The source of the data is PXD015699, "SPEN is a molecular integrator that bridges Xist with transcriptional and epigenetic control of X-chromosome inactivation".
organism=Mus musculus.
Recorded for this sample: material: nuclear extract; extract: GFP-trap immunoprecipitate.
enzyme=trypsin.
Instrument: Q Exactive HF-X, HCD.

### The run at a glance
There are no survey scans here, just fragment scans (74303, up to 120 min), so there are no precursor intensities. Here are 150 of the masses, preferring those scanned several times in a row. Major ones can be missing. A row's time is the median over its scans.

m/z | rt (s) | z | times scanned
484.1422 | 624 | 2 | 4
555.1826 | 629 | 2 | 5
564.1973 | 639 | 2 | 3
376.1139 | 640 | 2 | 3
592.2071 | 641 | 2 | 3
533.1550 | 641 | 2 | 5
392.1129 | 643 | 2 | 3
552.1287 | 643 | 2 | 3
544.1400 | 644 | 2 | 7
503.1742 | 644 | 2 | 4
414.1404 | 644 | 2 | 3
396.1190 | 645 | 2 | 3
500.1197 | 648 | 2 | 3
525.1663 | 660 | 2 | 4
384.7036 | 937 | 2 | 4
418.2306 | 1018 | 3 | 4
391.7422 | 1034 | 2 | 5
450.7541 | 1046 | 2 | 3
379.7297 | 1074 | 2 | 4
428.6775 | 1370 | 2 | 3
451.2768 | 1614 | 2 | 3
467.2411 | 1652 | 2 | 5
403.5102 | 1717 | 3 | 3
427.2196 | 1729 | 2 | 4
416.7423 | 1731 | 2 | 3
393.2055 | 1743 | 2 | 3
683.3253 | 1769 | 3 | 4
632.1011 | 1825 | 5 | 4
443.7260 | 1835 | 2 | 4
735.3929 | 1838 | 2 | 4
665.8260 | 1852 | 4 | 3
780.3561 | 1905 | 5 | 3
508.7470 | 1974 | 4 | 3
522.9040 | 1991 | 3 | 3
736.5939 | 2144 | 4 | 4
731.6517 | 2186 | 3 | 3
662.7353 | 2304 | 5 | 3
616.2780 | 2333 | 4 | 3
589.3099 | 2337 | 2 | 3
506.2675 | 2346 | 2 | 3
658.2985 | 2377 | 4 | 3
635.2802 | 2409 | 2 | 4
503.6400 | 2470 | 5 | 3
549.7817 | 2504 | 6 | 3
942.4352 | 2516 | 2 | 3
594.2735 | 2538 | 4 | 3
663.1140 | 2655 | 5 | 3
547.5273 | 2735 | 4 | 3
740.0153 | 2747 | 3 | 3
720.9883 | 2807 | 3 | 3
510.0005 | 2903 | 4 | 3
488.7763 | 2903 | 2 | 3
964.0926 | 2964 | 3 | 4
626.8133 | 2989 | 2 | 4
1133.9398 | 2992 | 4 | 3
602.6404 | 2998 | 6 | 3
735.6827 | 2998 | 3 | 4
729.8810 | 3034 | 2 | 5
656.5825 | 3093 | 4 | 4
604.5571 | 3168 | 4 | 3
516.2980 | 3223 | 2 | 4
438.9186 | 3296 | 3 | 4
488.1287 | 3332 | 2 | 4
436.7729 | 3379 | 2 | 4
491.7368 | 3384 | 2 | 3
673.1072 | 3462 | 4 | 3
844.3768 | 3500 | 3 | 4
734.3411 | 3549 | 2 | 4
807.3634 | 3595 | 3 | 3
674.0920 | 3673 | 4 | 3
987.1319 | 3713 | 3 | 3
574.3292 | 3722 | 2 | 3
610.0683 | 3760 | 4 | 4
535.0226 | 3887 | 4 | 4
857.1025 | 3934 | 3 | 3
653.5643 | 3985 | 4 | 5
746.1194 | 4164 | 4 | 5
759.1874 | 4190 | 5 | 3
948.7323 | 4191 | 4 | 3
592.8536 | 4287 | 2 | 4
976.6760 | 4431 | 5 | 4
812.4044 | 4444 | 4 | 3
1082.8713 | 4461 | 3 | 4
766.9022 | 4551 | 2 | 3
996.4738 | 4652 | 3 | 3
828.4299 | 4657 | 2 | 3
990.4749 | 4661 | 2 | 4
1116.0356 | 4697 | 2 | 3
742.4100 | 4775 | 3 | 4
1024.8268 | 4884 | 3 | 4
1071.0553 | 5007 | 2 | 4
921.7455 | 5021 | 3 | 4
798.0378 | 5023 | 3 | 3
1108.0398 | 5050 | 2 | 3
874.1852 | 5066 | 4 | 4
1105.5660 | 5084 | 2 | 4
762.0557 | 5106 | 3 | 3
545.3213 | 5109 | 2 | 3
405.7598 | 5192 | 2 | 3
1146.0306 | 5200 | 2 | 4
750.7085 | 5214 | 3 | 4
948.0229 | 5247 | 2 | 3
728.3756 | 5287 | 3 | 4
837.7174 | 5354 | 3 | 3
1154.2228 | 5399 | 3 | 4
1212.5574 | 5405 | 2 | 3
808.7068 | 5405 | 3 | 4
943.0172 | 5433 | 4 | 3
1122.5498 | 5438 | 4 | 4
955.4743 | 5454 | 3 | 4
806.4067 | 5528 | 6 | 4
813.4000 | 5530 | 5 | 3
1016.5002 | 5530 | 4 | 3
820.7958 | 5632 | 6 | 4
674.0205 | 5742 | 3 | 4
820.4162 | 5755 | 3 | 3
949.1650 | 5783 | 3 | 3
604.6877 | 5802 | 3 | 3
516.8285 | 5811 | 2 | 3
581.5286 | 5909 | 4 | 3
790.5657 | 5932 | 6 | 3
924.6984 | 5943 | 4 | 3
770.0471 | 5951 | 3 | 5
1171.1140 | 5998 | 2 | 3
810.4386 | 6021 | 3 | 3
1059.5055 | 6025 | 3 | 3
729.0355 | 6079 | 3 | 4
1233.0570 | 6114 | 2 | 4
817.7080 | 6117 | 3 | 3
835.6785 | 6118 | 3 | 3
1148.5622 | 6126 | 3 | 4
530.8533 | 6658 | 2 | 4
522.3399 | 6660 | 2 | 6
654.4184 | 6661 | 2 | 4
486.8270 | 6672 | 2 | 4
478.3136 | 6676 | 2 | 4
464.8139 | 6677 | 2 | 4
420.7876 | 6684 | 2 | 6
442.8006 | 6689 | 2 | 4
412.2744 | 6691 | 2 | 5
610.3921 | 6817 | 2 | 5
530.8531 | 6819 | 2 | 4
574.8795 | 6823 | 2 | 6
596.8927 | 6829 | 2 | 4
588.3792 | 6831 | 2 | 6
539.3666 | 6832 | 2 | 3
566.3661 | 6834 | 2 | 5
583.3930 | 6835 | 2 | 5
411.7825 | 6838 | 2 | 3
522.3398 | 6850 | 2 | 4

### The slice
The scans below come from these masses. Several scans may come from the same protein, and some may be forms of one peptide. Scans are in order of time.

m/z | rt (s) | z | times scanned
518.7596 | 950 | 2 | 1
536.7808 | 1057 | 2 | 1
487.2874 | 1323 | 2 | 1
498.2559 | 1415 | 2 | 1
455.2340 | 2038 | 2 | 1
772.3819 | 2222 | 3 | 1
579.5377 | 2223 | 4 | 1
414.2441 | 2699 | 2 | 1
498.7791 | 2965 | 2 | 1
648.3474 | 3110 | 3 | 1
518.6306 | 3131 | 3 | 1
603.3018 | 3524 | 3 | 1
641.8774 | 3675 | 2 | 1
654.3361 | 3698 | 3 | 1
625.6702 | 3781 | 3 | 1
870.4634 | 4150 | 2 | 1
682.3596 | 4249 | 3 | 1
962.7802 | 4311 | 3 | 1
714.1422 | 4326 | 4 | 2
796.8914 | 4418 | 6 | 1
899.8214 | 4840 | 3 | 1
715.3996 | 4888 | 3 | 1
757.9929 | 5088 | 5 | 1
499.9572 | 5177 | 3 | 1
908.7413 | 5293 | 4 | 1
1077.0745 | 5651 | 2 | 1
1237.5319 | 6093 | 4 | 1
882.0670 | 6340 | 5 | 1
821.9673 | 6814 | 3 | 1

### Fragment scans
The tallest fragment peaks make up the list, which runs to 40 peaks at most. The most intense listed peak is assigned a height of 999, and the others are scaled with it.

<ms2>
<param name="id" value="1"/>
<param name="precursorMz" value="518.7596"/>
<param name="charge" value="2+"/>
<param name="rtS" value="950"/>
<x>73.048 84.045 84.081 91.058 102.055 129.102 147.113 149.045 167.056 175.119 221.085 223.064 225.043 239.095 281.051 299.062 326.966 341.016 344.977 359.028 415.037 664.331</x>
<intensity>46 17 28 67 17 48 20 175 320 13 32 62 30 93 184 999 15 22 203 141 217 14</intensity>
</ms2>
Proposed peptide: no confident match

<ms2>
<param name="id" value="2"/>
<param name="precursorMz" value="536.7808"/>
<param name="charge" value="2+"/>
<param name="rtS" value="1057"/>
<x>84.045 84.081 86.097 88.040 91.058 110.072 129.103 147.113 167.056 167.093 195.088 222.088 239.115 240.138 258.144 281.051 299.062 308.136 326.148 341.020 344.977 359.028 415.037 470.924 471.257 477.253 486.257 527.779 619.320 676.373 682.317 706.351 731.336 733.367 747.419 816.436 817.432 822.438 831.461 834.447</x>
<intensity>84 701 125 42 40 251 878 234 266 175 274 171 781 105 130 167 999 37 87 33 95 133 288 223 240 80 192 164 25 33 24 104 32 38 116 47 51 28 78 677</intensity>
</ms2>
Proposed peptide: THSAERPFK (almost certain)
Fragment ions: 84.045 (imm. E-H2O), 84.081 (imm. K-NH3), 110.072 (imm. H), 129.103 (y1-H2O), 147.113 (y1), 239.115 (b2), 308.136 (b3-H2O), 326.148 (b3), 477.253 (y8-H2O++), 486.257 (y8++), 527.779 (precursor-H2O++), 676.373 (y5), 682.317 (b6), 747.419 (y6), 816.436 (y7-H2O), 817.432 (y7-NH3), 834.447 (y7)

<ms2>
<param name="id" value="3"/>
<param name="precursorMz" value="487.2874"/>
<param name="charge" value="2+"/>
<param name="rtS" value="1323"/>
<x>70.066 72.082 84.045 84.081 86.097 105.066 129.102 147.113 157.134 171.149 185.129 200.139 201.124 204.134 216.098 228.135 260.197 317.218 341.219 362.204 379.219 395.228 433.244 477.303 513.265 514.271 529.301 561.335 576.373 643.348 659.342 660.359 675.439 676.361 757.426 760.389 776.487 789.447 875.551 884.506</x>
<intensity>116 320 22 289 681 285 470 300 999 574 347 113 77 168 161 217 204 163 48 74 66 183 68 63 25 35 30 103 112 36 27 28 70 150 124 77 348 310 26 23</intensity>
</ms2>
Proposed peptide: AILDKATNK (almost certain)
Fragment ions: 84.081 (imm. K-NH3), 86.097 (imm. L/I), 129.102 (y1-H2O), 147.113 (y1), 157.134 (a2), 185.129 (b2), 200.139 (KA internal), 216.098 (TN internal), 362.204 (y3), 395.228 (y7++), 433.244 (y4), 561.335 (y5), 659.342 (y6-NH3), 676.361 (y6), 789.447 (y7)

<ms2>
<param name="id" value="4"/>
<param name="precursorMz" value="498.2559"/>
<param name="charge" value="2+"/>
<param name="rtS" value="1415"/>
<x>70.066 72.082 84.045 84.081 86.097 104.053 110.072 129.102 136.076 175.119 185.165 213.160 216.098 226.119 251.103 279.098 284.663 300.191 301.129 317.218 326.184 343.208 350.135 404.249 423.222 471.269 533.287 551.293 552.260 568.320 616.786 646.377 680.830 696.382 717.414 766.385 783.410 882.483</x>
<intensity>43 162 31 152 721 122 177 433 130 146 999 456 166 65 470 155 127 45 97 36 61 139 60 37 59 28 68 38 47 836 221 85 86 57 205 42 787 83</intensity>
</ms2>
Proposed peptide: DYAIEKEK (almost certain)
Fragment ions: 84.045 (imm. E-H2O), 84.081 (imm. K-NH3), 86.097 (imm. L/I), 129.102 (y1-H2O), 136.076 (imm. Y), 251.103 (a2), 279.098 (b2), 350.135 (b3), 404.249 (y3), 646.377 (y5), 717.414 (y6)
Further peaks fit a co-eluting peptide: IVSQPQPAR [z=2] - 175.119 (y1), 213.160 (b2), 300.191 (b3), 343.208 (y3), 471.269 (y4), 568.320 (y5), 696.382 (y6), 783.410 (y7), 882.483 (y8)

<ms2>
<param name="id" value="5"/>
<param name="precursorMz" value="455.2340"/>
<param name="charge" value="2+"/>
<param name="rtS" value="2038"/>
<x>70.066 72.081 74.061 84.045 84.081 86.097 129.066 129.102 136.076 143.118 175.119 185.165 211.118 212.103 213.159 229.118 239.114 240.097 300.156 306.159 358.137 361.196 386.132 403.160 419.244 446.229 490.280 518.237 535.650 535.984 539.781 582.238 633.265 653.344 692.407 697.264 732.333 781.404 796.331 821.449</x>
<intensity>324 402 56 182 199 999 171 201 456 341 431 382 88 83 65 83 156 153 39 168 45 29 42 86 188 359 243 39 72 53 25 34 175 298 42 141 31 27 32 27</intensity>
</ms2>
Proposed peptide: QQYALMR (almost certain)
Fragment ions: 84.045 (imm. Q-NH3), 86.097 (imm. L/I), 136.076 (imm. Y), 175.119 (y1), 239.114 (b2-H2O), 240.097 (b2-NH3), 306.159 (y2), 403.160 (b3-NH3), 419.244 (y3), 446.229 (precursor-H2O++), 490.280 (y4), 653.344 (y5), 781.404 (y6)

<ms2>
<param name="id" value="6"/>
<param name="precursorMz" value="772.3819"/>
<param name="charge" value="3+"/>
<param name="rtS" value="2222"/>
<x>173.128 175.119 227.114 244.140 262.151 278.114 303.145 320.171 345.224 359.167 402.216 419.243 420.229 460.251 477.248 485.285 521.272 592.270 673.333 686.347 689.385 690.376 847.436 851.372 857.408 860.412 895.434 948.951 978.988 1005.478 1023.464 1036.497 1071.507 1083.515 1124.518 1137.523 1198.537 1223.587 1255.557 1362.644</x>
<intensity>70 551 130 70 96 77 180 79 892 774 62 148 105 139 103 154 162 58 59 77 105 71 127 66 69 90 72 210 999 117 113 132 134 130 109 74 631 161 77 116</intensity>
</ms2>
Proposed peptide: SRDPGAVRNPQNQYPSELMR (highly likely)
Fragment ions: 175.119 (y1), 227.114 (b2-NH3), 244.140 (b2), 359.167 (b3), 402.216 (y3-NH3), 419.243 (y3), 420.229 (b8++), 477.248 (b9++), 895.434 (y7), 948.951 (b17++), 978.988 (y17++), 1036.497 (y18++), 1137.523 (y9), 1362.644 (y11)
Further peaks fit a co-eluting peptide: YRVTYSSPEDGIR [z=2] - 320.171 (b2), 345.224 (y3), 460.251 (y4), 686.347 (y6), 857.408 (b7), 860.412 (y8), 1083.515 (b9), 1124.518 (y10), 1198.537 (b10), 1223.587 (y11), 1255.557 (b11)

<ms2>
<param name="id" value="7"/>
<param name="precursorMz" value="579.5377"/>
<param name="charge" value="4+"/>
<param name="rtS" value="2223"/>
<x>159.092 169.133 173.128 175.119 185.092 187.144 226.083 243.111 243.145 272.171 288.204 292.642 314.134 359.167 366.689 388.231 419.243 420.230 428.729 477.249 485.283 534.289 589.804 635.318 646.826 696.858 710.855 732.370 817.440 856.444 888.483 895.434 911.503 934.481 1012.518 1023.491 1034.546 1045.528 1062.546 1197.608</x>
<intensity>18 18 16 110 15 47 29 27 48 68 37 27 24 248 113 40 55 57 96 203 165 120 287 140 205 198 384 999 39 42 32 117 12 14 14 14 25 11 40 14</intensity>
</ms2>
The same neutral mass as scan 6, at another charge and at about the same time. Recurring here: scan 6's b3, b8++, b9++, y1, y3 and y7.
Proposed peptide: SRDPGAVRNPQNQYPSELMR (almost certain)
Fragment ions: 175.119 (y1), 185.092 (PS internal), 243.111 (QN internal), 292.642 (b6++), 314.134 (PSE internal), 359.167 (b3), 366.689 (y6++), 419.243 (y3), 420.230 (b8++), 477.249 (b9++), 589.804 (b11++), 635.318 (y5), 646.826 (b12++), 710.855 (b13++), 732.370 (y6), 895.434 (y7), 1023.491 (y8)

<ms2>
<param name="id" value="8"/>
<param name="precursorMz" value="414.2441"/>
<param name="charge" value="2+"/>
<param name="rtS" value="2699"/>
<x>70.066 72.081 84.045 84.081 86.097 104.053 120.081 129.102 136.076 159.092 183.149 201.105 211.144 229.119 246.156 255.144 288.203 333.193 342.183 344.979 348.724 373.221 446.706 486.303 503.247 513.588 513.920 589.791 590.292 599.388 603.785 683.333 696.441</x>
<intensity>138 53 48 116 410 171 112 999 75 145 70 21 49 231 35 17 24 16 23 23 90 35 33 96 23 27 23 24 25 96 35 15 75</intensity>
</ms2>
Proposed peptide: MPLLTPR (almost certain)
Fragment ions: 70.066 (imm. P), 86.097 (imm. L/I), 104.053 (imm. M), 201.105 (a2), 255.144 (y2-NH3), 342.183 (b3), 348.724 (y6++), 373.221 (y3), 486.303 (y4), 599.388 (y5), 696.441 (y6)

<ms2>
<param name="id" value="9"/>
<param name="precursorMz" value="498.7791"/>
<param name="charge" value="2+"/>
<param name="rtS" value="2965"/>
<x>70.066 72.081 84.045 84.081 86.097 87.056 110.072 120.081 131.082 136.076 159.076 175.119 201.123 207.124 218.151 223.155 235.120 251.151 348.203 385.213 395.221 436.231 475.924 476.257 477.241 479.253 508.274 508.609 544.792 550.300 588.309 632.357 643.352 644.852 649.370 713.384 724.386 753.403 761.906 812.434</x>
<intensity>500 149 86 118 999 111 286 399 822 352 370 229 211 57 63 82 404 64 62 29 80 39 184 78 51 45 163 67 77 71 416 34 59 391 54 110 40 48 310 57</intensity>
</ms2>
Proposed peptide: ALYVANFAK (almost certain)
Fragment ions: 72.081 (imm. V), 84.081 (imm. K-NH3), 86.097 (imm. L/I), 87.056 (imm. N), 120.081 (imm. F), 136.076 (imm. Y), 201.123 (y2-NH3), 218.151 (y2), 550.300 (y5), 649.370 (y6), 812.434 (y7)

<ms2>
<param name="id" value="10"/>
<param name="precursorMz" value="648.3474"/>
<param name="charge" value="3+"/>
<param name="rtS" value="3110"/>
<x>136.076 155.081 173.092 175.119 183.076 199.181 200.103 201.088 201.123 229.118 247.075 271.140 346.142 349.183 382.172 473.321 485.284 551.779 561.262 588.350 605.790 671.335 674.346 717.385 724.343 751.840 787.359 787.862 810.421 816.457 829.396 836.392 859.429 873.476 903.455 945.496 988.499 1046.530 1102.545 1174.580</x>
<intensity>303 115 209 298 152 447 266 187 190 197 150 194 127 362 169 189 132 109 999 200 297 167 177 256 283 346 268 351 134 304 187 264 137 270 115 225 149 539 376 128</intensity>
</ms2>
Proposed peptide: IIDAVEKQPLSSNMIER (highly likely)
Fragment ions: 175.119 (y1), 199.181 (a2), 836.392 (y7), 1046.530 (y9), 1174.580 (y10)
Further peaks fit a co-eluting peptide: EAAQVDMVNDGVEDLRGK [z=3] - 201.088 (b2), 473.321 (y4), 588.350 (y5), 717.385 (y6), 816.457 (y7), 873.476 (y8), 988.499 (y9), 1102.545 (y10)

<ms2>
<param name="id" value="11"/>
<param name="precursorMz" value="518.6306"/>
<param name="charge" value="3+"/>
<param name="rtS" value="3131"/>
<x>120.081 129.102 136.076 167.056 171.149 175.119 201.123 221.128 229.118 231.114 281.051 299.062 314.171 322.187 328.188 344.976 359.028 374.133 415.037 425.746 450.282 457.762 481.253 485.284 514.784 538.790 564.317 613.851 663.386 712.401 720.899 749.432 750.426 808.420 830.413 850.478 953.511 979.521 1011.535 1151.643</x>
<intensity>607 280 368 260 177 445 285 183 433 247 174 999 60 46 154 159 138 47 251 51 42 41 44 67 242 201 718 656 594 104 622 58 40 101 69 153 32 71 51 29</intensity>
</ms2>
Proposed peptide: IDVVVNNAGILRDR (almost certain)
Fragment ions: 175.119 (y1), 201.123 (a2), 229.118 (b2), 314.171 (DVV internal), 328.188 (b3), 457.762 (y8++), 514.784 (y9++), 564.317 (y10++), 613.851 (y11++), 663.386 (y12++), 720.899 (y13++), 808.420 (b8-NH3), 1011.535 (y9-NH3)

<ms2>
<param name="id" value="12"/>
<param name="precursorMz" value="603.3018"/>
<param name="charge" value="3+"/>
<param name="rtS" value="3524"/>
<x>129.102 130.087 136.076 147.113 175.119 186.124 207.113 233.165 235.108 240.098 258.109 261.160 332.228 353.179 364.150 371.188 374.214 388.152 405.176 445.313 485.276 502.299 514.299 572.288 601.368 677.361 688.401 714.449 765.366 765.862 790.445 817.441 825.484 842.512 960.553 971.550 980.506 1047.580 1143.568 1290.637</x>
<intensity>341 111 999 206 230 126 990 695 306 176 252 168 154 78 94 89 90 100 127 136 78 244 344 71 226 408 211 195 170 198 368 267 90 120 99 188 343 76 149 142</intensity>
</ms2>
Proposed peptide: FLQEFYYENELGKK (almost certain)
Fragment ions: 129.102 (y1-H2O), 130.087 (y1-NH3), 136.076 (imm. Y), 147.113 (y1), 186.124 (GK internal), 233.165 (a2), 240.098 (QE-H2O internal), 258.109 (QE internal), 261.160 (b2), 332.228 (y3), 405.176 (QEF internal), 445.313 (y4), 572.288 (y9++), 688.401 (y6), 765.366 (y12-H2O++), 765.862 (y12-NH3++), 817.441 (y7), 980.506 (y8), 1143.568 (y9), 1290.637 (y10)

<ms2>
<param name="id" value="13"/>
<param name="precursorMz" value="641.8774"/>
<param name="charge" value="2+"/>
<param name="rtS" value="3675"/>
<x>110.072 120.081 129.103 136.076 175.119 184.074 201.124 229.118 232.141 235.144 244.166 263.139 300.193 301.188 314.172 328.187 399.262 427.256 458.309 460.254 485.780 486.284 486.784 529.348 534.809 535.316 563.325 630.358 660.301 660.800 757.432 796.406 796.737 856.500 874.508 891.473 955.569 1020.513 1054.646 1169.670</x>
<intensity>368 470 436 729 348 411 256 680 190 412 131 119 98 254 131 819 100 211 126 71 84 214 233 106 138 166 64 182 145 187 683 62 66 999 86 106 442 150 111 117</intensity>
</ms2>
Compared with scan 11, the neutral mass is about 271.13 Da lighter. Shared peaks include scan 11's b2, b3 and y1.
Proposed peptide: IDVVVNNAGILR (almost certain)
Fragment ions: 175.119 (y1), 201.124 (a2), 229.118 (b2), 300.193 (a3), 314.172 (DVV internal), 328.187 (b3), 399.262 (a4), 427.256 (b4), 458.309 (y4), 529.348 (y5), 757.432 (y7), 856.500 (y8), 955.569 (y9), 1054.646 (y10), 1169.670 (y11)

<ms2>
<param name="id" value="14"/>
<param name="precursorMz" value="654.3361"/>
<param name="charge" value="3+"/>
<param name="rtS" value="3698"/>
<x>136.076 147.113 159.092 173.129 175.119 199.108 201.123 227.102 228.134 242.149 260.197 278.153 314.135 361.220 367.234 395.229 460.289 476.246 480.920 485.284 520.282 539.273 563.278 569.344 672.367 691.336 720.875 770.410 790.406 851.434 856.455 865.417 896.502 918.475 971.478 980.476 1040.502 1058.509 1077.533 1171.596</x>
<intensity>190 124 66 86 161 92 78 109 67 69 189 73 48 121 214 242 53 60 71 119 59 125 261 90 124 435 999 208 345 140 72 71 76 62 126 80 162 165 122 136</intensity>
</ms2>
Proposed peptide: DRLALSEADSLVQSDVSR (almost certain)
Fragment ions: 175.119 (y1), 361.220 (y3), 476.246 (y4), 563.278 (y5), 569.344 (b5), 691.336 (y6), 790.406 (y7), 856.455 (b8), 971.478 (b9), 1040.502 (b10-H2O), 1058.509 (b10), 1171.596 (b11)

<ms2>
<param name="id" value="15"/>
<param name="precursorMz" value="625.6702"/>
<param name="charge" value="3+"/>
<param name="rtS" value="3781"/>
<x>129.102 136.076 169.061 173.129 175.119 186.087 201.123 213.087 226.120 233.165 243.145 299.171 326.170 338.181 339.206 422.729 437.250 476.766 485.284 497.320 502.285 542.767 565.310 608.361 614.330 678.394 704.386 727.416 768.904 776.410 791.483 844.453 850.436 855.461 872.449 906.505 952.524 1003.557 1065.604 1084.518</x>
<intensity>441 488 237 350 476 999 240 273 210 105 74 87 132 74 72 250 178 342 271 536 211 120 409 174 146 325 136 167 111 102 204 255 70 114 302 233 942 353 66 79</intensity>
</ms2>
Proposed peptide: KEREESLPDLLQYVR (almost certain)
Fragment ions: 136.076 (imm. Y), 175.119 (y1), 326.170 (LPD internal), 437.250 (y3), 502.285 (y8++), 542.767 (b9++), 565.310 (y4), 678.394 (y5), 791.483 (y6), 844.453 (a7), 872.449 (b7), 906.505 (y7), 1003.557 (y8), 1084.518 (b9)

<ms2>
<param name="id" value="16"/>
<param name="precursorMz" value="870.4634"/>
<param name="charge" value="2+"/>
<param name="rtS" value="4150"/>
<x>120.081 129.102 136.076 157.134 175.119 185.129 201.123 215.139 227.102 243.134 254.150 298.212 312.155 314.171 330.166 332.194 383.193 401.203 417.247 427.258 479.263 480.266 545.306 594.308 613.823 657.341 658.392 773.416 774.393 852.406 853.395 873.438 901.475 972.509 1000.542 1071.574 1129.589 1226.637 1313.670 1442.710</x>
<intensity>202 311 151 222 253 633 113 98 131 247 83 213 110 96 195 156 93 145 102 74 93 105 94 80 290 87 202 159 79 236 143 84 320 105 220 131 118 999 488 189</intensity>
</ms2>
Proposed peptide: LALESPEVQDLQLER (almost certain)
Fragment ions: 157.134 (a2), 175.119 (y1), 185.129 (b2), 215.139 (LE-CO internal), 227.102 (PE internal), 243.134 (LE internal), 298.212 (b3), 312.155 (LES-H2O internal), 314.171 (ALE internal), 330.166 (LES internal), 401.203 (ALES internal), 417.247 (y3), 427.258 (b4), 545.306 (y4), 613.823 (y10++), 657.341 (y11++), 658.392 (y5), 773.416 (y6), 901.475 (y7), 1000.542 (y8), 1129.589 (y9), 1226.637 (y10), 1313.670 (y11), 1442.710 (y12)

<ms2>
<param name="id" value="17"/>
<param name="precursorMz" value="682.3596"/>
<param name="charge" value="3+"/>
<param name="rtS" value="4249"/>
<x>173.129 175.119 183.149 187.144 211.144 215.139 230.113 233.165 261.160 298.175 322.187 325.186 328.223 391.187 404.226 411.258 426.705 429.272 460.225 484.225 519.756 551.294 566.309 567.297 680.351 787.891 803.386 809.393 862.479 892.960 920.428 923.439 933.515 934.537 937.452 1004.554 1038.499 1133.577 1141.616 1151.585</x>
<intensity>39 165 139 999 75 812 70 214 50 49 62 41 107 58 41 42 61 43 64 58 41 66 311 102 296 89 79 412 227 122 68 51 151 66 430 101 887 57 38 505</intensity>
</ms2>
Proposed peptide: FLPLSMTNHAAPTLFGTAR (almost certain)
Fragment ions: 175.119 (y1), 233.165 (a2), 261.160 (b2), 404.226 (y4), 551.294 (y5), 787.891 (y15++), 862.479 (y8), 892.960 (y17++), 933.515 (y9), 1004.554 (y10), 1141.616 (y11)

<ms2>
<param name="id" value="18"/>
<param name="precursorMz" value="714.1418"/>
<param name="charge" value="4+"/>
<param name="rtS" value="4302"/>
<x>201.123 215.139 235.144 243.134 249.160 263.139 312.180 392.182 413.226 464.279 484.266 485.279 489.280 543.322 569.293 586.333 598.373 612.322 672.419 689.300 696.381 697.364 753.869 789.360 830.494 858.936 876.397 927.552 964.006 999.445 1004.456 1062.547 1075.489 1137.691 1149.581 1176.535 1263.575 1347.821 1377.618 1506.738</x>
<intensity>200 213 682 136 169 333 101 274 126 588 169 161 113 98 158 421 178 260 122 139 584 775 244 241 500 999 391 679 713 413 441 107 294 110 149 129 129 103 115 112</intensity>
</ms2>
Proposed peptide: RQQAQEEELGISHPIPLPSAAELLVK (highly likely)
Fragment ions: 201.123 (IS internal), 215.139 (EL-CO internal), 243.134 (EL internal), 413.226 (b3), 464.279 (y9++), 484.266 (b4), 569.293 (PSAAEL internal), 612.322 (b5), 753.869 (b13++), 830.494 (y8), 858.936 (b15++), 927.552 (y9), 964.006 (b17++), 999.445 (b8), 1137.691 (y11), 1347.821 (y13), 1506.738 (b13)
Further peaks fit a co-eluting peptide: YVELFLNSTAGASGGAYEHR [z=3] - 263.139 (b2), 312.180 (y2), 392.182 (b3), 789.360 (y7), 876.397 (y8), 1004.456 (y10), 1075.489 (y11), 1176.535 (y12), 1263.575 (y13), 1377.618 (y14)

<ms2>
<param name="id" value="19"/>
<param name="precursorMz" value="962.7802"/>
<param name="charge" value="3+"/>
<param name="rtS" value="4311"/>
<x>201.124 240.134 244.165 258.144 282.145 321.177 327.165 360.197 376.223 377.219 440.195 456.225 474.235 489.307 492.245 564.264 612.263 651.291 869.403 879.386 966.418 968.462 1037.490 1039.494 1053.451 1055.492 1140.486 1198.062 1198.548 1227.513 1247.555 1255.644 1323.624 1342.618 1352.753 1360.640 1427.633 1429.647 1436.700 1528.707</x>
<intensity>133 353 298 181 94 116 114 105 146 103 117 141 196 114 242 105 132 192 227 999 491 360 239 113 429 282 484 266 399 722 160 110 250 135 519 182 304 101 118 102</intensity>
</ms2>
Proposed peptide: ASVFSPPSSQDSGLVSLSSSSPMSNESSK (highly likely)
Fragment ions: 201.124 (SL internal), 240.134 (b3-H2O), 258.144 (b3), 282.145 (SPP internal), 321.177 (y3), 440.195 (y8++), 474.235 (b5-H2O), 492.245 (b5), 564.264 (y5), 612.263 (PPSSQD internal), 651.291 (y6), 879.386 (y8), 966.418 (y9), 1053.451 (y10), 1140.486 (y11), 1198.062 (y24++), 1227.513 (y12), 1247.555 (b13), 1342.618 (b14-H2O), 1360.640 (b14), 1427.633 (y14)

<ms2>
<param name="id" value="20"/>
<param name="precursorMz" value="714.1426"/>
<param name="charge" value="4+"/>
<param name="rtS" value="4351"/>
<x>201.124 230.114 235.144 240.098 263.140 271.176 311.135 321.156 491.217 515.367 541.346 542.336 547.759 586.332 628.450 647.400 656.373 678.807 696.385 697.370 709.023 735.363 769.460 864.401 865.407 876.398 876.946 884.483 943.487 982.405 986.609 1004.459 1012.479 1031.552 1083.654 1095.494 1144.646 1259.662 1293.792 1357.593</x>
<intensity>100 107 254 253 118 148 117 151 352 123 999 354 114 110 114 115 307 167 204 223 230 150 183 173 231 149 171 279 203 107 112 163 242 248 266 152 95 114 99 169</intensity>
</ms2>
Proposed peptide: QQAQEEELGISHPIPLPSAAELLVKR (about even)
Fragment ions: 230.114 (SAA internal), 240.098 (b2-NH3), 311.135 (b3-NH3), 515.367 (y4), 542.336 (y10++), 628.450 (y5), 647.400 (y12++), 876.946 (b16-H2O++), 986.609 (y9), 1083.654 (y10), 1293.792 (y12)
Further peaks fit a co-eluting peptide: QETSLTSHDLFDIDPVVAR [z=3] - 541.346 (y5), 656.373 (y6), 769.460 (y7), 884.483 (y8), 1031.552 (y9), 1144.646 (y10), 1259.662 (y11)

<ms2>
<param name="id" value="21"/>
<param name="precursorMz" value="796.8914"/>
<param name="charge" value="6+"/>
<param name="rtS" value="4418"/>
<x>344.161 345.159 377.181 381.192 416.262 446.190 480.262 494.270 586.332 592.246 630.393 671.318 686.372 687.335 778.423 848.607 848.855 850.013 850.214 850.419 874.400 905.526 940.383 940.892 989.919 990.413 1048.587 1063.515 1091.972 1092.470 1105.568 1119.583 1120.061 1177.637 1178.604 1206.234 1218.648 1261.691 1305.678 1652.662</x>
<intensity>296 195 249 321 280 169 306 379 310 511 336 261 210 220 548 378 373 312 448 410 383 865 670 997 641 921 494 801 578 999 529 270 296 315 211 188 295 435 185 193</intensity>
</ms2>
Proposed peptide: unassigned

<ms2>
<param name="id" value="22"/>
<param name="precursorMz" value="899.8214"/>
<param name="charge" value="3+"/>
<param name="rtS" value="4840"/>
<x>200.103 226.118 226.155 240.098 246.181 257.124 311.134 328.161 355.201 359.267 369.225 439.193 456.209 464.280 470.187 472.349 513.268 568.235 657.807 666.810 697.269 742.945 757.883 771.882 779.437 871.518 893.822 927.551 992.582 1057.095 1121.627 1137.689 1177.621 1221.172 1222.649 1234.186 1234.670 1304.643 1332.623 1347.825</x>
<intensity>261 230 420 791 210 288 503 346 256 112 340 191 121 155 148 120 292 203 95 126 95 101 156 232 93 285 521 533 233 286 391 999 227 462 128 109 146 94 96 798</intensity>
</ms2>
Relative to scan 18, the neutral mass is about 156.10 Da lighter. The peaks in common include that scan's y9, y9++, y11 and y13. Shifted by that mass: scan 18's b3 to 257.124 (b2 here), b4 to 328.161 (b3 here).
Proposed peptide: QQAQEEELGISHPIPLPSAAELLVK (almost certain)
Fragment ions: 200.103 (QA internal), 240.098 (b2-NH3), 246.181 (y2), 257.124 (b2), 311.134 (b3-NH3), 328.161 (b3), 359.267 (y3), 439.193 (b4-NH3), 456.209 (PSAAE internal), 464.280 (y9++), 472.349 (y4), 568.235 (b5-NH3), 666.810 (b12-H2O++), 742.945 (y14++), 771.882 (b14-H2O++), 871.518 (y17++), 893.822 (precursor-H2O+++), 927.551 (y9), 992.582 (y19++), 1057.095 (y20++), 1121.627 (y21++), 1137.689 (y11), 1221.172 (y23++), 1332.623 (b12-H2O), 1347.825 (y13)

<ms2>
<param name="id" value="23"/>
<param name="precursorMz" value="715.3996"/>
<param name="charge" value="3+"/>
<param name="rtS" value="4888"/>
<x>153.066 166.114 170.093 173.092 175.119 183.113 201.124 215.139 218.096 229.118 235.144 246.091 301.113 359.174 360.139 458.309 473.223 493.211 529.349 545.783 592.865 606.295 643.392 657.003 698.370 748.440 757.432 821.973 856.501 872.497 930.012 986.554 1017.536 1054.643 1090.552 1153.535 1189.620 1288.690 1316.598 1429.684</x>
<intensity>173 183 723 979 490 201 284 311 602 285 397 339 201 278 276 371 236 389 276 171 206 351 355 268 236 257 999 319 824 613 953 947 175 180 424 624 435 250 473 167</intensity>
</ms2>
Relative to scan 13, this peptide measures about 861.44 Da heavier. Recurring here: that scan's y1, y4, y5, y7, y8 and y10. Shifted by that mass: scan 13's b2 to 1090.552 (b10 here), b3 to 1189.620 (b11 here), b4 to 1288.690 (b12 here).
Proposed peptide: TALDTFGRIDVVVNNAGILR (almost certain)
Fragment ions: 173.092 (b2), 175.119 (y1), 201.124 (LD-CO internal), 229.118 (LD internal), 458.309 (y4), 529.349 (y5), 545.783 (b10++), 643.392 (y6), 748.440 (y14++), 757.432 (y7), 821.973 (y15++), 856.501 (y8), 872.497 (y16++), 930.012 (y17++), 986.554 (y18++), 1054.643 (y10), 1090.552 (b10), 1189.620 (b11), 1288.690 (b12)

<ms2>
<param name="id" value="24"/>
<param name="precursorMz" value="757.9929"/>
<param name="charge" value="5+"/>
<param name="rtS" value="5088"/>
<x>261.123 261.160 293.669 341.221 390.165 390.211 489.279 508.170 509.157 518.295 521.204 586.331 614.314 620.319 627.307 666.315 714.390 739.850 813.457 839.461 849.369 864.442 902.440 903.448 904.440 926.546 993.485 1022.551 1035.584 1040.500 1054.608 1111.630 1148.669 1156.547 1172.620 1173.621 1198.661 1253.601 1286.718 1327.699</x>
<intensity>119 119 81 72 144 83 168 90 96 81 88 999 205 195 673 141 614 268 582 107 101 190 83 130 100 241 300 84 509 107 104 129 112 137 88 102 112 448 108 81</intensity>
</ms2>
Proposed peptide: AALQHAHAHSSGYFITQDSAFGNLILPVLPRLDPE (about even)
Fragment ions: 518.295 (y9++), 666.315 (b13++), 739.850 (b14++), 839.461 (y7), 902.440 (b17-NH3++), 1035.584 (y9), 1148.669 (y10)
Further peaks fit a co-eluting peptide: IFPYEMLMVTNR [z=2] - 261.160 (b2), 390.211 (y3), 489.279 (y4), 620.319 (y5), 864.442 (y7), 993.485 (y8), 1156.547 (y9), 1253.601 (y10)

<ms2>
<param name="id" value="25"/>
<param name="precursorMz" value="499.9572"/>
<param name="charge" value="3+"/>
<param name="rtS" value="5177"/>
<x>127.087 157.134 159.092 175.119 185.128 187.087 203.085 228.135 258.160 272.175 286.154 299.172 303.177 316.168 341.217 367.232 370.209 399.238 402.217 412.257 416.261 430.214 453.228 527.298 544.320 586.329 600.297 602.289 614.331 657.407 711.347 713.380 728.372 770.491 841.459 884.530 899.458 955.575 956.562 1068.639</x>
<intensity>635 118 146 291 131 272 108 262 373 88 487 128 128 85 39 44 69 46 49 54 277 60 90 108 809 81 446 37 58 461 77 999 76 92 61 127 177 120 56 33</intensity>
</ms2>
Proposed peptide: AGVMALANLLQIQR (almost certain)
Fragment ions: 157.134 (AL-CO internal), 175.119 (y1), 185.128 (AL internal), 203.085 (MA internal), 228.135 (b3), 286.154 (y2-NH3), 299.172 (LAN internal), 303.177 (y2), 316.168 (MAL internal), 341.217 (NLL internal), 370.209 (QIQ internal), 399.238 (y3-NH3), 402.217 (a5), 412.257 (LANL internal), 416.261 (y3), 430.214 (b5), 527.298 (y4-NH3), 544.320 (y4), 614.331 (b7), 657.407 (y5), 711.347 (b8-NH3), 728.372 (b8), 770.491 (y6), 841.459 (b9), 884.530 (y7), 955.575 (y8), 1068.639 (y9)
Further peaks fit a co-eluting peptide: VWLFFMR [z=2] - 453.228 (y3), 600.297 (y4), 713.380 (y5), 899.458 (y6)

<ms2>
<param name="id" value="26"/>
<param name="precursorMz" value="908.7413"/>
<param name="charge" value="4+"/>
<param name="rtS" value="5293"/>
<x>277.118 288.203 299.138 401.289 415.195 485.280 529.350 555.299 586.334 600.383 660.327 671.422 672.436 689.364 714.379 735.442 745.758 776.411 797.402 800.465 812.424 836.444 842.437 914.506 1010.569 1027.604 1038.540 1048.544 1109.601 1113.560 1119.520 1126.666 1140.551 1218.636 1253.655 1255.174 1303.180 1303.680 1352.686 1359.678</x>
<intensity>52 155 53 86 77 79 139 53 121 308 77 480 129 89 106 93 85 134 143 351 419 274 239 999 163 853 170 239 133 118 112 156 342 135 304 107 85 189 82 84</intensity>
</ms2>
Proposed peptide: ANQTKEGLPVALEKHILGFDTGDAVLNEAAQILR (highly likely)
Fragment ions: 288.203 (y2), 401.289 (y3), 415.195 (b4), 529.350 (y4), 555.299 (b11++), 600.383 (y5), 671.422 (y6), 800.465 (y7), 812.424 (b23+++), 842.437 (b8), 914.506 (y8), 1010.569 (y9-NH3), 1027.604 (y9), 1109.601 (b11), 1126.666 (y10), 1253.655 (b24++), 1303.180 (b25++), 1303.680 (b25++ iso1)

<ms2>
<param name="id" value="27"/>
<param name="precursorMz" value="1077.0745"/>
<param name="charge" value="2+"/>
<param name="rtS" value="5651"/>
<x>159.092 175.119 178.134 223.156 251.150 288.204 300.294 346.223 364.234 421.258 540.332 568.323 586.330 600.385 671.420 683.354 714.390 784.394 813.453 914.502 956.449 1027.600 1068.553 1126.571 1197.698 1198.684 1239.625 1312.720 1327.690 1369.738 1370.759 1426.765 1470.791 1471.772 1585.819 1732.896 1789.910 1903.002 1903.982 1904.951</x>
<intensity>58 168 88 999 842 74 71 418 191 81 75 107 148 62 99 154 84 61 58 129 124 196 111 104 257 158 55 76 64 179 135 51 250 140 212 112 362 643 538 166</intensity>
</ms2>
Compared with scan 26, this peptide measures about 1478.80 Da lighter. Recurring here: that scan's y2, y5, y6, y8 and y9.
Proposed peptide: HILGFDTGDAVLNEAAQILR (almost certain)
Fragment ions: 175.119 (y1), 223.156 (a2), 251.150 (b2), 288.204 (y2), 346.223 (b3-H2O), 364.234 (b3), 421.258 (b4), 540.332 (a5), 568.323 (b5), 600.385 (y5), 671.420 (y6), 683.354 (b6), 784.394 (b7), 914.502 (y8), 956.449 (b9), 1027.600 (y9), 1068.553 (precursor-NH3++), 1126.571 (b11), 1197.698 (y11), 1239.625 (b12), 1312.720 (y12), 1369.738 (y13), 1470.791 (y14), 1585.819 (y15), 1732.896 (y16), 1789.910 (y17), 1903.002 (y18)

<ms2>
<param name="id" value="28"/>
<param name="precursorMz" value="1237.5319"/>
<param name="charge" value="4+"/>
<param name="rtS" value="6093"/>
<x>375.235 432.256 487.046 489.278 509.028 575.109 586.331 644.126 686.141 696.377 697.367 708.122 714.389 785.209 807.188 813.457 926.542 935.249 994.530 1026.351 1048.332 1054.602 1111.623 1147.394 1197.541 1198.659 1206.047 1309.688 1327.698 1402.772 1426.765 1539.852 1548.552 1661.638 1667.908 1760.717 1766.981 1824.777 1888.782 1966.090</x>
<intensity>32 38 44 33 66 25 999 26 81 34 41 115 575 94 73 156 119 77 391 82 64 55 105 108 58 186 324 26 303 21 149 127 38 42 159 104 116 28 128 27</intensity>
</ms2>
Proposed peptide: no confident match

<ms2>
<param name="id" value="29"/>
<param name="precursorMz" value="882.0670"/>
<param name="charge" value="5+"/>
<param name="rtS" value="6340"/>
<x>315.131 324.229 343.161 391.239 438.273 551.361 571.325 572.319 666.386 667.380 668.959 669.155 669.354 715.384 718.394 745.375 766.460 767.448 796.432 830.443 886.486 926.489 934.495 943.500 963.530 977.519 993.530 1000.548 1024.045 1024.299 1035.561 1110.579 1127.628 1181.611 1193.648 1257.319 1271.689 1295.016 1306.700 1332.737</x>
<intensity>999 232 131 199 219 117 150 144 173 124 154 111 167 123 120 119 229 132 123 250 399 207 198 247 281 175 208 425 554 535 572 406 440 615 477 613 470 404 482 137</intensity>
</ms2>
Proposed peptide: NAEPLINLDVNNPDFKAGVMALANLLQIQRHDDYLVMLK (about even)
Fragment ions: 315.131 (b3), 324.229 (PLI internal), 343.161 (NLD internal), 391.239 (y3), 438.273 (PLIN internal), 551.361 (PLINL internal), 666.386 (PLINLD internal), 766.460 (y6), 886.486 (y14++), 1035.561 (y17++), 1127.628 (y19++), 1306.700 (y23++)

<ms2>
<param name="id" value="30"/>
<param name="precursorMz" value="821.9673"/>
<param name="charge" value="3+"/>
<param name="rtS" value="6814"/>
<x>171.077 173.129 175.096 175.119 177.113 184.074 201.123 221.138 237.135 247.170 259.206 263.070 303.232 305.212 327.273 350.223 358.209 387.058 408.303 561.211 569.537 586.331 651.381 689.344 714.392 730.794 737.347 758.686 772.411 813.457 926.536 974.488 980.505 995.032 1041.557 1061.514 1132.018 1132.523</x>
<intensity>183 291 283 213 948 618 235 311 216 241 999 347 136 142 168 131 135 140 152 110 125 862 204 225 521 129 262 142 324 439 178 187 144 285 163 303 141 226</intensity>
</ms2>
Proposed peptide: unidentified

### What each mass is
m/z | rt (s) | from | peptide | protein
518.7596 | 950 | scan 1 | unlabelled | -
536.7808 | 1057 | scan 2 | THSAERPFK | Znf319
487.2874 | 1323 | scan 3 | AILDKATNK | Rbms1
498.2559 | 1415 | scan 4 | DYAIEKEK | Mcm7
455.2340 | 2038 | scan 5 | QQYALMR | Znf319
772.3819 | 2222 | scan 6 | SRDPGAVRNPQNQYPSELMR | Mcm7
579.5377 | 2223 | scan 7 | SRDPGAVRNPQNQYPSELMR | Mcm7
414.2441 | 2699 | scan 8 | MPLLTPR | Klhl12
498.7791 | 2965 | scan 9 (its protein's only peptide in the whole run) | ALYVANFAK | Ezh1 (rests on one peptide)
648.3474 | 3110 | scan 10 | IIDAVEKQPLSSNMIER | Pole2
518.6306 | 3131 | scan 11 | IDVVVNNAGILRDR | Hsd17b4
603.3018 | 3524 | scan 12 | FLQEFYYENELGKK | Mcm7
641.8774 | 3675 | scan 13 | IDVVVNNAGILR | Hsd17b4
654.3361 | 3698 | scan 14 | DRLALSEADSLVQSDVSR | Timm29
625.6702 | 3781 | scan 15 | KEREESLPDLLQYVR | Klhl12
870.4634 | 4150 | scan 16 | LALESPEVQDLQLER | Vps37c
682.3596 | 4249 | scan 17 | FLPLSMTNHAAPTLFGTAR | Pole2
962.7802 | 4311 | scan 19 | ASVFSPPSSQDSGLVSLSSSSPMSNESSK | Dmrt1
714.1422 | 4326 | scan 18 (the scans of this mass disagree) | RQQAQEEELGISHPIPLPSAAELLVK | Dmrt1
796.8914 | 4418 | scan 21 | unlabelled | -
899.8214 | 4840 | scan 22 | QQAQEEELGISHPIPLPSAAELLVK | Dmrt1
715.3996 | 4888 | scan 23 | TALDTFGRIDVVVNNAGILR | Hsd17b4
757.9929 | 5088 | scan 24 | AALQHAHAHSSGYFITQDSAFGNLILPVLPRLDPE (uncertain) | Inip, if the peptide is right
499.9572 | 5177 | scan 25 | AGVMALANLLQIQR | RTRAF
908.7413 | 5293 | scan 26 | ANQTKEGLPVALEKHILGFDTGDAVLNEAAQILR | RTRAF
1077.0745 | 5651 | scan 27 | HILGFDTGDAVLNEAAQILR | RTRAF
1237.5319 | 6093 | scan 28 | unlabelled | -
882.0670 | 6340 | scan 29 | NAEPLINLDVNNPDFKAGVMALANLLQIQRHDDYLVMLK (uncertain) | RTRAF, if the peptide is right
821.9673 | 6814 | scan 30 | unlabelled | -

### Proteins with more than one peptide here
- Scans 2 and 5: 2 peptides of Zinc finger protein 319 (Znf319, Q9ERR8). These scans cover residues 335-343 and 353-359 of its 581 residues.
- Scans 4, 6, 7 and 12: 3 peptides of DNA replication licensing factor MCM7 (Mcm7, Q61881). These scans cover residues 5-12, 16-29 and 113-132 of its 719 residues.
- Scans 8 and 15: 2 peptides of Kelch-like protein 12 (Klhl12, Q8BZM0). These scans cover residues 209-230 of its 568 residues.
- Scans 10 and 17: 2 peptides of DNA polymerase epsilon subunit 2 (Pole2, O54956). These scans cover residues 48-64 and 106-124 of its 527 residues.
- Scans 11, 13 and 23: 3 peptides of Peroxisomal multifunctional enzyme type 2 (Hsd17b4, P51660). These scans cover residues 85-106 of its 735 residues.
- Scans 18, 19 and 22: 3 peptides of Doublesex- and mab-3-related transcription factor 1 (Dmrt1, Q9QZ59). These scans cover residues 121-146 and 319-347 of its 374 residues. Scan 20 may belong here too.
- Scans 25, 26 and 27: 3 peptides of RNA transcription, translation and transport factor protein (RTRAF, Q9CQE8). These scans cover residues 132-145 and 172-205 of its 244 residues. Scan 29 may belong here too.